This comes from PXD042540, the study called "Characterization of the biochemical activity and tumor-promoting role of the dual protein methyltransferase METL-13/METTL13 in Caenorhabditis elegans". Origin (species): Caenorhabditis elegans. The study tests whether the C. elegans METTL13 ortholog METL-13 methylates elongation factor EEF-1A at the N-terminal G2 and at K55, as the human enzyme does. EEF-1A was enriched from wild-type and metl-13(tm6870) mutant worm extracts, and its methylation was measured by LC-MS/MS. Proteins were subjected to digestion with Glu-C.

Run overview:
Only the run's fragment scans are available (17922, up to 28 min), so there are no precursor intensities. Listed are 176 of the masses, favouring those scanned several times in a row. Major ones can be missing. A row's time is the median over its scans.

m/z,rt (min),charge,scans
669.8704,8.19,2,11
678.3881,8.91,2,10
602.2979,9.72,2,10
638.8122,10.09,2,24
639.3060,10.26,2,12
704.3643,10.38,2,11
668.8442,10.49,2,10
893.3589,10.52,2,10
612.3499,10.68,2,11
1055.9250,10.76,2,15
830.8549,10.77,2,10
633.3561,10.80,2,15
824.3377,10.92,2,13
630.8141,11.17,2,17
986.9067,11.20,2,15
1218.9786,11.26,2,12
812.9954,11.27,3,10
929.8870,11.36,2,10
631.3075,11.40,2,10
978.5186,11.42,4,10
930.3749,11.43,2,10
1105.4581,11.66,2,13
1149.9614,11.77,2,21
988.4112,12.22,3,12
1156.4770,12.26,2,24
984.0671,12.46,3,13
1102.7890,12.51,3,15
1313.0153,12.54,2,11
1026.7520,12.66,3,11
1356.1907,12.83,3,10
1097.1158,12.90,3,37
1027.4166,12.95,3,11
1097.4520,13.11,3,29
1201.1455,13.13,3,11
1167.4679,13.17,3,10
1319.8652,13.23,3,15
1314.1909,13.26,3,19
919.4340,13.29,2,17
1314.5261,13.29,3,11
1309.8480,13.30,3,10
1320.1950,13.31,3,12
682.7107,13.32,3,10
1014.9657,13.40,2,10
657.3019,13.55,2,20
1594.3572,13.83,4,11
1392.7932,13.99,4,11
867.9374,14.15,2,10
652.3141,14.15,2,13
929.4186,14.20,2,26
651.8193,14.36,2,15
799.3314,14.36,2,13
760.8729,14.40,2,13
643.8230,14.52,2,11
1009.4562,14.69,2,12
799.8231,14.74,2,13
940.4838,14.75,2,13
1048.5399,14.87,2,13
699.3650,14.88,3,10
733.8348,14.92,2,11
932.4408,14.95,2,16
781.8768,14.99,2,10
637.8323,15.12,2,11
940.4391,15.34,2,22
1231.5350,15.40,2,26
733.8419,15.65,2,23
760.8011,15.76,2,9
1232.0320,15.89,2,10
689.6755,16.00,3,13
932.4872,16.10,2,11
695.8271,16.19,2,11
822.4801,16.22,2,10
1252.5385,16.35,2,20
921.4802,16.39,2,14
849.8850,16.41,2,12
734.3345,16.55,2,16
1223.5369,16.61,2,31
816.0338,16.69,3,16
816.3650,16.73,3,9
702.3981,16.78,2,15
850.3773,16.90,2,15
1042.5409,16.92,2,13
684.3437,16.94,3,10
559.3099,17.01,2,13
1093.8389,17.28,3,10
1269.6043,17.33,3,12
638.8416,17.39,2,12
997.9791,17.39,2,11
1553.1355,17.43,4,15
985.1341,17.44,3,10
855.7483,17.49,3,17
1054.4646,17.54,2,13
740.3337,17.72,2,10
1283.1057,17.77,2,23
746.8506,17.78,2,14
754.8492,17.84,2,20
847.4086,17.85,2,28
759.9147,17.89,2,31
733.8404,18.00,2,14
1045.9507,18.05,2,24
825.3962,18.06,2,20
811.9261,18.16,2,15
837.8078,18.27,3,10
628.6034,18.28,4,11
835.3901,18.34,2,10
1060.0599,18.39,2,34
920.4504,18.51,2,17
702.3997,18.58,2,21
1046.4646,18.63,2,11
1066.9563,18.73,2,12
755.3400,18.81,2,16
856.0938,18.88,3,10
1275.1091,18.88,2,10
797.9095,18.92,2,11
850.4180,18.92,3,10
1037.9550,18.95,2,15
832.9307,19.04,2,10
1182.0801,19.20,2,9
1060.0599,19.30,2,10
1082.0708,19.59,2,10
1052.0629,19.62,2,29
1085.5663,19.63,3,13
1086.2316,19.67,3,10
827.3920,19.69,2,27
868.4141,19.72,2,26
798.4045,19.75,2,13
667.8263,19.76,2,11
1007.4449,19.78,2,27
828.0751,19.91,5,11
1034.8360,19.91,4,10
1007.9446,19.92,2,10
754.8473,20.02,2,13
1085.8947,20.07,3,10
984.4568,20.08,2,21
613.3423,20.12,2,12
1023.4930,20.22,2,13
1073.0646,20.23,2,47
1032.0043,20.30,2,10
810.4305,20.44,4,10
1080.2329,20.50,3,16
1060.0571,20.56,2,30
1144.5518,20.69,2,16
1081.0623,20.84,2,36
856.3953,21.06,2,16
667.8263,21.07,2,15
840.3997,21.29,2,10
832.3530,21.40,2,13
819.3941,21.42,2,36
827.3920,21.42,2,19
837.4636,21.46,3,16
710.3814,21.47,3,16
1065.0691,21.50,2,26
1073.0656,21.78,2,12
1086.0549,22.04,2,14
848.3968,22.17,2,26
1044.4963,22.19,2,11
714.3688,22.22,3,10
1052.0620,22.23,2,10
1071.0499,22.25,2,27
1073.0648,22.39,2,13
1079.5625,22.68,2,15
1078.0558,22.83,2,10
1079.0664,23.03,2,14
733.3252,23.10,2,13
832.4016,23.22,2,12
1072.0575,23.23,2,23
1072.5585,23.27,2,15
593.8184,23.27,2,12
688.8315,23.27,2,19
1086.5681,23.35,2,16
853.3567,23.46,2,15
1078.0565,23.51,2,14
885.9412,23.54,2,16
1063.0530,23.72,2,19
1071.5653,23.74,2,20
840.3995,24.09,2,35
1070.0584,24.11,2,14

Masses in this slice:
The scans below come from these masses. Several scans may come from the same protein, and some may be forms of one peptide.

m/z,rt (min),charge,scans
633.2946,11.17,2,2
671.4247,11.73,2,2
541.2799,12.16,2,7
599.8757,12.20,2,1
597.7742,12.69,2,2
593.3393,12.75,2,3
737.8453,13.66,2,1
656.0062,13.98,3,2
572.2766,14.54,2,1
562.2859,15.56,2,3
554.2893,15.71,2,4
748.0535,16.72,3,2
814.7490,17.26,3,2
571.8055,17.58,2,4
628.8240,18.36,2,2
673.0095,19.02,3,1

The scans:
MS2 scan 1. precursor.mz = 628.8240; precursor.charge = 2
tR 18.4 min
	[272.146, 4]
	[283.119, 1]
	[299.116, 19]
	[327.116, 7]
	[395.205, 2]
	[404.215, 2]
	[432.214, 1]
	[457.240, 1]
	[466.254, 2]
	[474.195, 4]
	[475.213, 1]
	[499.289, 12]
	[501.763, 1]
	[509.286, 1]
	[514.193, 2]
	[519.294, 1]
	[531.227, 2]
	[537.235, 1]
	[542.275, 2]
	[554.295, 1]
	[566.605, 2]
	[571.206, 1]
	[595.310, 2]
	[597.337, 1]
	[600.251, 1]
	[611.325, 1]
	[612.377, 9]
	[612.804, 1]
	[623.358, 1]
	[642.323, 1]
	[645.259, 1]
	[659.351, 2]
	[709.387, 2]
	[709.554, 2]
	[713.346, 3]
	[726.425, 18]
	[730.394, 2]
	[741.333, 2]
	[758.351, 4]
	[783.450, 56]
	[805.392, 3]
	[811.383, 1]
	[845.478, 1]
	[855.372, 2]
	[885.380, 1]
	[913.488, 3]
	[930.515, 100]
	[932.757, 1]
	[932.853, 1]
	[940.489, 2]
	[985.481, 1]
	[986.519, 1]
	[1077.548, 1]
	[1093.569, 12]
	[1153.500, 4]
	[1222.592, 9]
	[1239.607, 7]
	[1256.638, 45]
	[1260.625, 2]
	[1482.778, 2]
Peak identities: y8-17(2+) 457.24, b3 474.20, y4 499.29, b4 531.23, y5 612.38, b5 645.26, y6-17 709.39, y6 726.43, b6-17 741.33, b6 758.35, y7 783.45, b7-17 855.37, y8-17 913.49, y8 930.52, b8 985.48, y9 1093.57, prec 1256.64
ID: YYFGNINLPR [0.99]
Source protein: Lupus La protein (ssb-1, O01806)

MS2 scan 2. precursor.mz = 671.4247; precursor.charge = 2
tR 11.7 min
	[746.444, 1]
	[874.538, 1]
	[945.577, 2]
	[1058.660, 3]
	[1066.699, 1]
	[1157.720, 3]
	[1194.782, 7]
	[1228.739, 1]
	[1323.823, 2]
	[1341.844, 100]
Peak identities: y6 746.44, y7 874.54, y8 945.58, y9 1058.66, b10 1066.70, y10 1157.72, b11 1194.78, prec 1341.84
ID: LAVLAKQKTLKE [0.99]
Source protein: Hyaluronan/mRNA-binding protein domain-containing protein (vig-1, H2KYR1)

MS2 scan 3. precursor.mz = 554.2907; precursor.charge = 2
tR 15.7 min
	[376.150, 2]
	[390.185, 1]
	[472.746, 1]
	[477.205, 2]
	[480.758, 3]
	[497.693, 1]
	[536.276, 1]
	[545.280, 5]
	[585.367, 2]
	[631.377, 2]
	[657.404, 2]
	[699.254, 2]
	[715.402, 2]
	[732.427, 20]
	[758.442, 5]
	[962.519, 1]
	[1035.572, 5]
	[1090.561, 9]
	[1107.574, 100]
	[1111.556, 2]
Peak identities: b3 477.21, prec-18(2+) 545.28, y5 631.38, y6-17 715.40, y6 732.43
ID: [Delta:H(2)C(2)]-YWTLKNKE [0.35]
Source protein: Lupus La protein (ssb-1, O01806), if the peptide is right

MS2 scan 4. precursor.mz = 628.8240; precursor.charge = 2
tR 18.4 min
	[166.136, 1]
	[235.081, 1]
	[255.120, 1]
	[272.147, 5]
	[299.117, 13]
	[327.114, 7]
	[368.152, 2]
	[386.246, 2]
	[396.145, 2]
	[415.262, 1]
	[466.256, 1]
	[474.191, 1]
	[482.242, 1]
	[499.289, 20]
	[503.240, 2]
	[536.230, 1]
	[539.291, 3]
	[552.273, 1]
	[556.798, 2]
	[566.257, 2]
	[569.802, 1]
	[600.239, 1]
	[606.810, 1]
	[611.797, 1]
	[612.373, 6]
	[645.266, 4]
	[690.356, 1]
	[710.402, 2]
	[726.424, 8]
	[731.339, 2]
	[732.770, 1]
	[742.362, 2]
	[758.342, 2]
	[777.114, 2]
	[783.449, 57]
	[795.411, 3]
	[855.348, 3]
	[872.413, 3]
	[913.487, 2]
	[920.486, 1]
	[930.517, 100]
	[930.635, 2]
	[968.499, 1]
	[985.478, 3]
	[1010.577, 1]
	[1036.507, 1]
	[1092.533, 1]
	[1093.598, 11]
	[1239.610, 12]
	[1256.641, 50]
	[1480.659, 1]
Same precursor as scan 1 and at about the same time. Recurring here: that scan's b5, b6, b8, y4, y5, y6, y7 and y8.
Peak identities: y4 499.29, y5 612.37, b5 645.27, y6 726.42, b6 758.34, y7 783.45, y8-17 913.49, y8 930.52, b8 985.48, y9 1093.60, prec 1256.64
ID: YYFGNINLPR [0.99]
Source protein: Lupus La protein (ssb-1, O01806)

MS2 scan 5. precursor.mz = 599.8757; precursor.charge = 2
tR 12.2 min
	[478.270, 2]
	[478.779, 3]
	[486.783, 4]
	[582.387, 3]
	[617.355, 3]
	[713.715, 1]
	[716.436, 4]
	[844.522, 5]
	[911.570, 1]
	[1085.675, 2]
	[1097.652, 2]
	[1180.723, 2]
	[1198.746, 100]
Peak identities: b5 582.39, y6 617.36, y7 716.44, y8 844.52, y10 1085.68, prec 1198.75
ID: LIQKVSQIAAK [0.90]
Source protein: Hyaluronan/mRNA-binding protein domain-containing protein (vig-1, H2KYR1)

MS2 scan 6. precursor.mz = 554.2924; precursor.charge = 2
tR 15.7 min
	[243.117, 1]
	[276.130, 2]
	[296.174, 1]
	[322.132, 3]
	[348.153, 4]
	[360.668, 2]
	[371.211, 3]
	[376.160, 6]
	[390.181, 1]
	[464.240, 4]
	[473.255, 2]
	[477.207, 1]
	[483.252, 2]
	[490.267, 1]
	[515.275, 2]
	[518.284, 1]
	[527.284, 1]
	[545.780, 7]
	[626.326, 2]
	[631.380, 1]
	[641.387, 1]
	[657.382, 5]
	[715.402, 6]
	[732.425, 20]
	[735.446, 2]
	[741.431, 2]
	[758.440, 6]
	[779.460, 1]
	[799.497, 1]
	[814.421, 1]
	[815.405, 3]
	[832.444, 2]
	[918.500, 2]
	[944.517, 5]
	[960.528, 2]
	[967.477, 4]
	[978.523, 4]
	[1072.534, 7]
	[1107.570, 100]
Peak identities: b2 376.16, b3 477.21, y4 518.28, prec-17(2+) 545.78, y5 631.38, y6-17 715.40, y6 732.43, b6-18 814.42, b6-17 815.41, b6 832.44, y7 918.50, b7 960.53
ID: [Delta:H(2)C(2)]-YWTLKNKE [0.75]
Source protein: Lupus La protein (ssb-1, O01806), if the peptide is right

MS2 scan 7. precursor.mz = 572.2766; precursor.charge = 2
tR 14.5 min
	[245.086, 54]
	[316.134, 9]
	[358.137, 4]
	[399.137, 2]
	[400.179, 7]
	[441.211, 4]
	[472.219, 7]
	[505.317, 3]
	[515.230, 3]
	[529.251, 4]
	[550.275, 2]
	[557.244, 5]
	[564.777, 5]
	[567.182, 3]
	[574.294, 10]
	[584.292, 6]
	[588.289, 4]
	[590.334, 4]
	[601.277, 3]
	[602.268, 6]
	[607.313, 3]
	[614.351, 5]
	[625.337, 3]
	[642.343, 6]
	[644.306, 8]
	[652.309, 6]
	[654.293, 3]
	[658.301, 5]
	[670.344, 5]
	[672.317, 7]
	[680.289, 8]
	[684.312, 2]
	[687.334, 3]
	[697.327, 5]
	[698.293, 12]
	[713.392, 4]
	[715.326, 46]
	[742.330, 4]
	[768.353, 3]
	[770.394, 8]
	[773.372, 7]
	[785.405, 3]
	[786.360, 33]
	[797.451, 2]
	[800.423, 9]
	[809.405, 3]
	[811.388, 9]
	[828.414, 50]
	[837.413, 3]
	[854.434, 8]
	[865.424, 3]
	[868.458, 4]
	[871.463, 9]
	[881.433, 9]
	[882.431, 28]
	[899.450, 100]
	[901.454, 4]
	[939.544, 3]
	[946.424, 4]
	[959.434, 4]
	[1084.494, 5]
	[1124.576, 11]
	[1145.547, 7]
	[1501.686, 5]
Peak identities: b6 601.28, y6 672.32, a7 687.33, b7-18 697.33, b7-17 698.29, b7 715.33, y7 773.37, b8-17 811.39, b8 828.41, b9-18 881.43, b9-17 882.43, b9 899.45, y9 959.43
ID: LAGETENIAPE [0.98]
Source protein: Hyaluronan/mRNA-binding protein domain-containing protein (vig-1, H2KYR1)

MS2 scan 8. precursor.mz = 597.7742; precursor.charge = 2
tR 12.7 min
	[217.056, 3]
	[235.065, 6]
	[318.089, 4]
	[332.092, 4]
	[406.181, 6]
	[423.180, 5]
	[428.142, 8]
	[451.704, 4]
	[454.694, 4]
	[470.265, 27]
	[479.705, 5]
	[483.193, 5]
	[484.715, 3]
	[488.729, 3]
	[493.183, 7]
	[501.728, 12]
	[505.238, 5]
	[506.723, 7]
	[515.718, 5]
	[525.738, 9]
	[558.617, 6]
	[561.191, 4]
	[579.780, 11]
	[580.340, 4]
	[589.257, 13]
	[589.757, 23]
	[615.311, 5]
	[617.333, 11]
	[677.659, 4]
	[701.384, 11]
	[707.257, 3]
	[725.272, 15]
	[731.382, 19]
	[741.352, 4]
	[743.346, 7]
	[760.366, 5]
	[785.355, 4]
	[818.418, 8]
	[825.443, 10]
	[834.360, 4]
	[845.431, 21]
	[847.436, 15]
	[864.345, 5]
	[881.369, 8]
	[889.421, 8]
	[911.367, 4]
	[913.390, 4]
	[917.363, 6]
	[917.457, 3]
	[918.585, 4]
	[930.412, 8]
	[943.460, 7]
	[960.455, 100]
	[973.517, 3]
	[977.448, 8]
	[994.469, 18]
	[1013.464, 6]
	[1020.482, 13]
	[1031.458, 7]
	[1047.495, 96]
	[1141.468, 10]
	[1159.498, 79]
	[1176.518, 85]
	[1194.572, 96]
Peak identities: b4 470.27, y8-18(2+) 488.73, prec-17(2+) 589.26, b5 617.33, y6-18 707.26, y6 725.27, b6 731.38, b7 845.43, y7-17 864.35, y7 881.37, b8 960.46, y8-17 977.45, y8 994.47, b9 1047.50
ID: AEIRFNNDSE [0.99]
Source protein: Lupus La protein (ssb-1, O01806)

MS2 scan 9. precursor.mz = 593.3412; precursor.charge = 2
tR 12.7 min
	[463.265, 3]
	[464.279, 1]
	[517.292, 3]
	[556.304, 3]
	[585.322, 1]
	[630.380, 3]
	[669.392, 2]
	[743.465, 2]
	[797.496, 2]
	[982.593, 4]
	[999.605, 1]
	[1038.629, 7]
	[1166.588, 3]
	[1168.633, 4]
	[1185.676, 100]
Peak identities: y4 517.29, b5 556.30, y5 630.38, b6 669.39, y6 743.47, b7 797.50, y8-17 982.59, y8 999.61, b9 1038.63, prec 1185.68
ID: ADQKIIKQLE [0.99]
Source protein: Lupus La protein (ssb-1, O01806)

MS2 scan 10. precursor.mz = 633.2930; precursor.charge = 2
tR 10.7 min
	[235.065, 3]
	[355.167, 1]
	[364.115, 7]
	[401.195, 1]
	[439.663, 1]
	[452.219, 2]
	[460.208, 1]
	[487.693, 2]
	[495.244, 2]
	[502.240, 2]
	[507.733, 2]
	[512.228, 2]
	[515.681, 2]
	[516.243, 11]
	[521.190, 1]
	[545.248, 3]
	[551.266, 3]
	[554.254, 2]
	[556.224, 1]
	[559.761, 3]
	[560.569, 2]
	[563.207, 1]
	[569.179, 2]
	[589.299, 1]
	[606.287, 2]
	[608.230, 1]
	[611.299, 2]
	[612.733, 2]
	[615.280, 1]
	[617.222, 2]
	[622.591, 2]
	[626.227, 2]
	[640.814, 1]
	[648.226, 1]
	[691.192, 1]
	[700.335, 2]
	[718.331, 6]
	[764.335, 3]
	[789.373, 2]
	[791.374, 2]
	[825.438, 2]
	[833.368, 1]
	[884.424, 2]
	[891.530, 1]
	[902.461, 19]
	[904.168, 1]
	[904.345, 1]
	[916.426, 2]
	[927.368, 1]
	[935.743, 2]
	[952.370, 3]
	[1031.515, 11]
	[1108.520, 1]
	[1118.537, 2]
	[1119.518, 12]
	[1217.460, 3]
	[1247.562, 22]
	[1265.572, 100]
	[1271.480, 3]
Peak identities: b10-17(2+) 507.73, y10-18(2+) 545.25, b11-17(2+) 551.27, y10(2+) 554.25, b11(2+) 559.76, b6 589.30, b7-18 700.34, b7 718.33, y7 764.34, b8 789.37, b9 902.46, b10 1031.52, b11 1118.54
ID: SAKNTSEAIESE [0.99]
Source protein: Lupus La protein (ssb-1, O01806)

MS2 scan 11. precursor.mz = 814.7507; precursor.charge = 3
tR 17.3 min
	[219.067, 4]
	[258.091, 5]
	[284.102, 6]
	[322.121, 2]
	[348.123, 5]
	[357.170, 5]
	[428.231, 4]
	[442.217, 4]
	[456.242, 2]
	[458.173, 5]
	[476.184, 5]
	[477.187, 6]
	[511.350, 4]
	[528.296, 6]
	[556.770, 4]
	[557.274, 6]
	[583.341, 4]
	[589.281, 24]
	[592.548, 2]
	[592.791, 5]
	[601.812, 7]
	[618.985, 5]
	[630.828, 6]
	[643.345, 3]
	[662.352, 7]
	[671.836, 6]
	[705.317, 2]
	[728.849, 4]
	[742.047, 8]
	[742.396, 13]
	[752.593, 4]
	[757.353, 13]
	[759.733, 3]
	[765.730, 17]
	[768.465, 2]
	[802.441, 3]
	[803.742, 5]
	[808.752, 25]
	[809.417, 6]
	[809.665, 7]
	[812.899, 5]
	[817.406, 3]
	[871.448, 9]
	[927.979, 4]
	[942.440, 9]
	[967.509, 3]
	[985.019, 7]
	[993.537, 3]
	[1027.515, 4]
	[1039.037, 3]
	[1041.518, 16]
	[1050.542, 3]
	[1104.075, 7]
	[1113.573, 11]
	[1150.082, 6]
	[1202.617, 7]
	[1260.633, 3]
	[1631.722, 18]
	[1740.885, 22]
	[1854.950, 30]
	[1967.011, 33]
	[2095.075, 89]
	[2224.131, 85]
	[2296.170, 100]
Peak identities: b11(2+) 556.77, y5 589.28, y11(2+) 601.81, b15(2+) 728.85, y15-17(2+) 742.40, b7 757.35, prec-18(3+) 808.75, b17-17(2+) 812.90, b9 942.44, b21-18(2+) 1039.04, b10 1041.52, b22-17(2+) 1104.08, y11 1202.62, b18 1740.89, b20 1967.01, b21 2095.08, b22 2224.13, y22-18 2296.17
ID: GAQKAWDNAVAAGTDGKVILQEAE [0.90]
Source protein: Lupus La protein (ssb-1, O01806)

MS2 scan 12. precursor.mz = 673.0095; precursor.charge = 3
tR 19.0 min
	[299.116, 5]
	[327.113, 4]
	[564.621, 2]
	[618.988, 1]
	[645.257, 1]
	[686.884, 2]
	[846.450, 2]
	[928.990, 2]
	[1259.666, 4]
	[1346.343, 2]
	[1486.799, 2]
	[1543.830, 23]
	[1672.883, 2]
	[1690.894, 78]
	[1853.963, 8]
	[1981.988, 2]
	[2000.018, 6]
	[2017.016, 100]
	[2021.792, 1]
Compared with scan 1, this peptide measures about 760.37 Da heavier. The peaks in common include that scan's b5. Moved by the same mass: that scan's y4 to 1259.67 (y10 here), y6 to 1486.80 (y12 here), y7 to 1543.83 (y13 here), y8 to 1690.89 (y14 here), y9 to 1853.96 (y15 here).
Peak identities: b5 645.26, y11(2+) 686.88, y10 1259.67, y12 1486.80, y13 1543.83, y14-18 1672.88, y14 1690.89, y15 1853.96, prec 2017.02
ID: YYFGNINLPRDKFLQE [0.90]
Source protein: Lupus La protein (ssb-1, O01806)

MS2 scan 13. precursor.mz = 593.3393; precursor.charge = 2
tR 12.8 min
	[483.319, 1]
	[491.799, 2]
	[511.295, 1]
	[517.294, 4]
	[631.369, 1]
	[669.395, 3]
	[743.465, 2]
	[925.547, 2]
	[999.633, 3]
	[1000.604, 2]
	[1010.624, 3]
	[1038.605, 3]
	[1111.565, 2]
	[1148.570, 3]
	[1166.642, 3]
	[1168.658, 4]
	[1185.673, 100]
The same precursor as scan 9 and at about the same time. The peaks in common include scan 9's b6, y4 and y6.
Peak identities: y8-17(2+) 491.80, y4 517.29, b6 669.40, y6 743.47, b8 925.55, y8 999.63
ID: ADQKIIKQLE [0.85]
Source protein: Lupus La protein (ssb-1, O01806)

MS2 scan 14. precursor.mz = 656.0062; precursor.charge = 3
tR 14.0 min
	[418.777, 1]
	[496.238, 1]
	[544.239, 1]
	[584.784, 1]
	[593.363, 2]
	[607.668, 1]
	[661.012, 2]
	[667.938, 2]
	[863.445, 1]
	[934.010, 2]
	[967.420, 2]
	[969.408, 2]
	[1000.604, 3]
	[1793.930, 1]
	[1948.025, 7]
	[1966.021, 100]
Peak identities: b10 967.42, y16 1793.93, prec 1966.02
ID: TAAAVHDDADQKIIKQLE [0.60]
Source protein: Lupus La protein (ssb-1, O01806), if the peptide is right

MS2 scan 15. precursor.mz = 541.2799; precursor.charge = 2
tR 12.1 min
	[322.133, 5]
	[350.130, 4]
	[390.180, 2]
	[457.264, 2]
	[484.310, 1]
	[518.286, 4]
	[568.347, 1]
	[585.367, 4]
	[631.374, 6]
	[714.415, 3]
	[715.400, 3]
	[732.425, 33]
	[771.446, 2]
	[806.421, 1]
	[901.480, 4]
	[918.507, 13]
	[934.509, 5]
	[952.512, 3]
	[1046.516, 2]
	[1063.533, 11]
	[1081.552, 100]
Peak identities: y4 518.29, y5 631.37, y6-18 714.42, y6-17 715.40, y6 732.43, b6 806.42, y7-17 901.48, y7 918.51, b7 934.51
ID: YWTLKNKE [0.90]
Source protein: Lupus La protein (ssb-1, O01806)

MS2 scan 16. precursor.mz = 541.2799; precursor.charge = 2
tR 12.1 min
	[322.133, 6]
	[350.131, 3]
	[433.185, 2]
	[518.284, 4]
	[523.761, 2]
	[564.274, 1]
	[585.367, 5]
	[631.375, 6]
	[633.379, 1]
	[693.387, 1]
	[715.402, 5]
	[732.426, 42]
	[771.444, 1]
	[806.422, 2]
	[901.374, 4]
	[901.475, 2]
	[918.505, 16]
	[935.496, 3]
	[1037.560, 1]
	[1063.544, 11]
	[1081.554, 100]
The same precursor as scan 15 and at about the same time. Recurring here: that scan's b6, y4, y5, y6 and y7.
Peak identities: b3-18 433.19, y4 518.28, b4 564.27, y5 631.38, y6-17 715.40, y6 732.43, b6 806.42, y7-17 901.48, y7 918.51
ID: YWTLKNKE [0.90]
Source protein: Lupus La protein (ssb-1, O01806)

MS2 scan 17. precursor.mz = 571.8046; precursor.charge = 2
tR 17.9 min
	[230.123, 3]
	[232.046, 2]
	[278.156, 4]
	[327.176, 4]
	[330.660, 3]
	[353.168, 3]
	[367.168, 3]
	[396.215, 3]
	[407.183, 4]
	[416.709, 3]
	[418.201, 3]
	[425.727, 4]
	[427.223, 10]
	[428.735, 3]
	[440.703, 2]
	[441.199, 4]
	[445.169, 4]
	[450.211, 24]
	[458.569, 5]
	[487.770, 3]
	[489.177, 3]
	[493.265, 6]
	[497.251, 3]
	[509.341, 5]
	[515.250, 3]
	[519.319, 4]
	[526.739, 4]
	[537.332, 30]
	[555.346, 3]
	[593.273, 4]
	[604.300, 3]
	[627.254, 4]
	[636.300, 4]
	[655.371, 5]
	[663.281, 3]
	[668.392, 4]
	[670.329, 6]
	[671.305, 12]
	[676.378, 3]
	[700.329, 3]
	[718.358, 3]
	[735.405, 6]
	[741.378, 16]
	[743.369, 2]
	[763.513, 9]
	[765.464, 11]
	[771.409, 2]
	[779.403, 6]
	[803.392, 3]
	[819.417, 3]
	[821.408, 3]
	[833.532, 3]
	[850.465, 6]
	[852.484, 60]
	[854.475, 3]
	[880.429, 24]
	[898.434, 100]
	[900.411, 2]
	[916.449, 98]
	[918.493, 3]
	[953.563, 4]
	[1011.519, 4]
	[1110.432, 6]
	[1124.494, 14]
Peak identities: y7 741.38, b8 765.46, y8 854.48
ID: SSILPPAVQTE isolated at M+1 [0.30]; or SGIGGDISILNP [0.05]
Source protein: RNA polymerase I associated factor, A49-like protein (rpoa-49, Q95X83), if the peptide is right

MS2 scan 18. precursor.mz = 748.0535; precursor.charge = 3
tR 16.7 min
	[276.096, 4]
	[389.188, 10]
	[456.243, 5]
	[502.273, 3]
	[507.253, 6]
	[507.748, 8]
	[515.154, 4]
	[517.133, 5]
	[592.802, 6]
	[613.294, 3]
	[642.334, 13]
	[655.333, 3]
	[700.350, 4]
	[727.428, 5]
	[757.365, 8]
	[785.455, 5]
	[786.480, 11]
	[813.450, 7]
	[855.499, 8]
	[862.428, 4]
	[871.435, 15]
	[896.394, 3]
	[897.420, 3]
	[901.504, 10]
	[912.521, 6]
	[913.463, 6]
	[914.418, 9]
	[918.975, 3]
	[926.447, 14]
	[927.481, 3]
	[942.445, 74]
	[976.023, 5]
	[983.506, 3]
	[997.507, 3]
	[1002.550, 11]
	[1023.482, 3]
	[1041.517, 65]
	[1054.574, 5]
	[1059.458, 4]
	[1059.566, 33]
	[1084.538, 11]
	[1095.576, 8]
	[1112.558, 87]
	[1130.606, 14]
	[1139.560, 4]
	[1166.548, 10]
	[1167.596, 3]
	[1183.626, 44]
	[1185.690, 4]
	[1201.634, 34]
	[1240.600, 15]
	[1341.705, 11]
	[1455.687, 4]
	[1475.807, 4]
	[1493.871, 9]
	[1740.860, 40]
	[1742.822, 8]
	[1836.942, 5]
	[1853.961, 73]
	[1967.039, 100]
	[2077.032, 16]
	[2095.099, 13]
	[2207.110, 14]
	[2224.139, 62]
Relative to scan 11, the neutral mass is about 200.09 Da lighter. Shared peaks include scan 11's b7, b9, b10, b18, b20 and b21.
Peak identities: y12-17(2+) 592.80, b6 642.33, b7 757.37, y7 786.48, b18-17(2+) 862.43, y8 901.50, b19-17(2+) 918.98, b19(2+) 927.48, b9 942.45, y9 1002.55, b10-18 1023.48, b10 1041.52, y10 1059.57, y21-17(2+) 1084.54, b11 1112.56, y11 1130.61, b12-17 1166.55, y12-18 1183.63, y12 1201.63, b13 1240.60, b18 1740.86, b19-17 1836.94, b19 1853.96, b20 1967.04, b21 2095.10
ID: GAQKAWDNAVAAGTDGKVILQE [0.99]
Source protein: Lupus La protein (ssb-1, O01806)

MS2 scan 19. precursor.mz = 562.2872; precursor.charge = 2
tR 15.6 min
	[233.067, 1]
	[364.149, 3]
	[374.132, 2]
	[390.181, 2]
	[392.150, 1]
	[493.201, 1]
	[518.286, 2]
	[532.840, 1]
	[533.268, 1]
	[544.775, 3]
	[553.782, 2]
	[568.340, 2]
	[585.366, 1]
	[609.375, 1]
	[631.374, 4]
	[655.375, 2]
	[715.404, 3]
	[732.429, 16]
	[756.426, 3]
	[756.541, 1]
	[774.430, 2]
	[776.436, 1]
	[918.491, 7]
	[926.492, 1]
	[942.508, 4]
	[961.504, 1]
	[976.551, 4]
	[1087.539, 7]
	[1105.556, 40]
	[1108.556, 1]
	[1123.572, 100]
Compared with scan 15, the neutral mass is about 42.01 Da heavier. Shared peaks include scan 15's y4, y5 and y7.
Peak identities: b3 493.20, y4 518.29, y5 631.37, y7 918.49
ID: [Acetyl]-YWTLKNKE [0.75]
Source protein: Lupus La protein (ssb-1, O01806), if the peptide is right

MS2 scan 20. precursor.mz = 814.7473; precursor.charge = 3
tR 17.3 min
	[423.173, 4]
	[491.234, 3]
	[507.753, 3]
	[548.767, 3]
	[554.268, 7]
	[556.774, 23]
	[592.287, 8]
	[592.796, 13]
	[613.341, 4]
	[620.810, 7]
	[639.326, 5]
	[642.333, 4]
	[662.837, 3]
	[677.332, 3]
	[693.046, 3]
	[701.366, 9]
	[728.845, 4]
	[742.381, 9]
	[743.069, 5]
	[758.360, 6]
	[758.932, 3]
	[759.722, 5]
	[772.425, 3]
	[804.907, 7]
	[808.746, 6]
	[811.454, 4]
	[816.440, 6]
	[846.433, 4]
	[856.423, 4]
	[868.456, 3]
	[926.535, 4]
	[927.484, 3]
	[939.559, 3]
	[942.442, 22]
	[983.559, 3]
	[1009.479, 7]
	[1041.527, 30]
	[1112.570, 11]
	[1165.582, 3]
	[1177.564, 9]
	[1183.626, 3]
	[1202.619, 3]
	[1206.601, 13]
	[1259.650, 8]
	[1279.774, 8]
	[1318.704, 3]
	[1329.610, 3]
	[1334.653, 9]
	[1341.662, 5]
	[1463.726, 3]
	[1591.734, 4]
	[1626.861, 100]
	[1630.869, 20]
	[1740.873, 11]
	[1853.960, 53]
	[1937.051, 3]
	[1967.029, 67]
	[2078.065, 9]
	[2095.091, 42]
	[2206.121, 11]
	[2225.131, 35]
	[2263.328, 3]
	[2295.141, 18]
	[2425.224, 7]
Same precursor as scan 11 and at about the same time. Shared peaks include scan 11's b9, b10, b11(2+), b15(2+), b18, b20, b21 and y11.
Peak identities: b11(2+) 556.77, b12(2+) 592.29, b13(2+) 620.81, b6 642.33, y14(2+) 701.37, b15(2+) 728.85, y15-17(2+) 742.38, prec-18(3+) 808.75, b19(2+) 927.48, b9 942.44, b10 1041.53, b11 1112.57, b12-18 1165.58, y11 1202.62, y12 1259.65, b14 1341.66, b18 1740.87, b19 1853.96, b20 1967.03, b21-17 2078.07, b21 2095.09, b22-18 2206.12, b23 2295.14
ID: GAQKAWDNAVAAGTDGKVILQEAE [0.99]
Source protein: Lupus La protein (ssb-1, O01806)

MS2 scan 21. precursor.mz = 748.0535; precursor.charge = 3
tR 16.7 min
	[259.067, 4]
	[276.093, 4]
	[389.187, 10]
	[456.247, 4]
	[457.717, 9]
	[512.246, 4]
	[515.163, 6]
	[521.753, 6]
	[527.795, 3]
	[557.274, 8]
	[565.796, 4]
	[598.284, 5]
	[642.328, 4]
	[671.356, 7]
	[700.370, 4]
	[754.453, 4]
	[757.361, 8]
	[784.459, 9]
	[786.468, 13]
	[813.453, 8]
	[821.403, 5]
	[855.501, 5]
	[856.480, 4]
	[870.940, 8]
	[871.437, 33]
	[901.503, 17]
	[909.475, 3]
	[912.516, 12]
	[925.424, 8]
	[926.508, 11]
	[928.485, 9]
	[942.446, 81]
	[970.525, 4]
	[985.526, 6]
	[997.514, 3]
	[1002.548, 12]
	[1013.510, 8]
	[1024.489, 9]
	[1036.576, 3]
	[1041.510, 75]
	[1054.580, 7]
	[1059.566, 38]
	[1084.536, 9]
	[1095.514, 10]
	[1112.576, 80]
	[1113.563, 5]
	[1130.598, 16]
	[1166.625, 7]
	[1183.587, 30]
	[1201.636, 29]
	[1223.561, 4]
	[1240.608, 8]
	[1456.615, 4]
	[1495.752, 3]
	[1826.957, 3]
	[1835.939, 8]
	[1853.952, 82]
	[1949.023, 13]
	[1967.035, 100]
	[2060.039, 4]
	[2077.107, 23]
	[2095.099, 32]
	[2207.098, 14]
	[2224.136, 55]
The same precursor as scan 18 and at about the same time. The peaks in common include scan 18's b20, b21, y7, y8, y9, y10, y11 and y12.
Peak identities: b10-18(2+) 512.25, b6 642.33, b7 757.36, y7 786.47, b17(2+) 821.40, b18(2+) 870.94, y8 901.50, b9-17 925.42, b9 942.45, y9-17 985.53, y9 1002.55, a10 1013.51, b10-17 1024.49, b10 1041.51, y10 1059.57, y21-17(2+) 1084.54, b11-17 1095.51, y11-17 1113.56, y11 1130.60, b12 1183.59, y12 1201.64, b13-17 1223.56, b13 1240.61, b19-18 1835.94, b19 1853.95, b20-18 1949.02, b20 1967.04, b21-18 2077.11, b21 2095.10
ID: GAQKAWDNAVAAGTDGKVILQE [0.99]
Source protein: Lupus La protein (ssb-1, O01806)

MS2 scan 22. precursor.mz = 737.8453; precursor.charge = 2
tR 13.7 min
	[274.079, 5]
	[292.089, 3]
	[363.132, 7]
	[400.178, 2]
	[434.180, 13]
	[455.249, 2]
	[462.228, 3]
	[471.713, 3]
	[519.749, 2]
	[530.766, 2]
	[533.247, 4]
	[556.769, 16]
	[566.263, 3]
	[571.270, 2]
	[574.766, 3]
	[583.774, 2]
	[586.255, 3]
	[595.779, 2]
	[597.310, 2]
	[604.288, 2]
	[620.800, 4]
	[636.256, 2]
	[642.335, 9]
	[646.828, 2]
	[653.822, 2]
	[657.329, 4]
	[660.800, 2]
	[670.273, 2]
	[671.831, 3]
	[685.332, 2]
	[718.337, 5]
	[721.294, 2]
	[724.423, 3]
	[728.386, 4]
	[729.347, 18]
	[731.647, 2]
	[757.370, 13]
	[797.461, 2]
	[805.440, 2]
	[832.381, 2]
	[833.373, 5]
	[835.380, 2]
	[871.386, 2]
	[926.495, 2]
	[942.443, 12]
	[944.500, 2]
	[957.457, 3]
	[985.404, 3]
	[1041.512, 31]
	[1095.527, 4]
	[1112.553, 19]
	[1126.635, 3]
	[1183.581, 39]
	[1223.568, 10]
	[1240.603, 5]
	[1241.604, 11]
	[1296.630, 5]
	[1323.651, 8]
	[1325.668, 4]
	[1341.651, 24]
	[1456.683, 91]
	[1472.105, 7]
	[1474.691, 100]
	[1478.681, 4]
Relative to scan 18, this peptide measures about 767.46 Da lighter. Shared peaks include that scan's b6, b7, b9, b10, b11 and b13. Shifted by that mass: that scan's y12 to 434.18 (y5 here).
Peak identities: y5 434.18, y6 533.25, b11(2+) 556.77, b12-17(2+) 583.77, y7 604.29, b13(2+) 620.80, b6 642.34, y8 718.34, prec-17(2+) 729.35, b7 757.37, y9 833.37, b9 942.44, b10 1041.51, b11-17 1095.53, b11 1112.55, b12 1183.58, b13-17 1223.57, b13 1240.60, b14-18 1323.65, b14 1341.65, prec 1474.69
ID: GAQKAWDNAVAAGTD [0.99]
Source protein: Lupus La protein (ssb-1, O01806)

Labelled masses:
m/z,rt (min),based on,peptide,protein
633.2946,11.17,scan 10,SAKNTSEAIESE,ssb-1
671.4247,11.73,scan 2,LAVLAKQKTLKE,vig-1
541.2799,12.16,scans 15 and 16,YWTLKNKE,ssb-1
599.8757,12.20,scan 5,LIQKVSQIAAK,vig-1
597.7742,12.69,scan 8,AEIRFNNDSE,ssb-1
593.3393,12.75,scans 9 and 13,ADQKIIKQLE,ssb-1
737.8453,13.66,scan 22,GAQKAWDNAVAAGTD,ssb-1
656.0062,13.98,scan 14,TAAAVHDDADQKIIKQLE (uncertain),"ssb-1, if the peptide is right"
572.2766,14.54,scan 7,LAGETENIAPE,vig-1
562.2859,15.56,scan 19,[Acetyl]-YWTLKNKE (uncertain),"ssb-1, if the peptide is right"
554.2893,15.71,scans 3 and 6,[Delta:H(2)C(2)]-YWTLKNKE (uncertain),"ssb-1, if the peptide is right"
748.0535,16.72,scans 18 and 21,GAQKAWDNAVAAGTDGKVILQE,ssb-1
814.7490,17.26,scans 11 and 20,GAQKAWDNAVAAGTDGKVILQEAE,ssb-1
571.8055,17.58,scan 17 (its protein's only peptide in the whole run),SSILPPAVQTE isolated at M+1 (only a guess),"rpoa-49, if the peptide is right (rests on one peptide)"
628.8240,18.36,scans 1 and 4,YYFGNINLPR,ssb-1
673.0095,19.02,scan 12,YYFGNINLPRDKFLQE,ssb-1

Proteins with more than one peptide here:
- Scans 1, 4, 8, 9, 10, 11, 12, 13, 15, 16, 18, 20, 21 and 22: 9 peptides of Lupus La protein (ssb-1, O01806). These scans cover residues 12-37, 188-195, 208-219 and 269-302 of its 396 residues. Scans 3, 6, 14 and 19 may belong here too.
- Scans 2, 5 and 7: 3 peptides of Hyaluronan/mRNA-binding protein domain-containing protein (vig-1, H2KYR1). These scans cover residues 29-39, 212-222 and 246-257 of its 378 residues.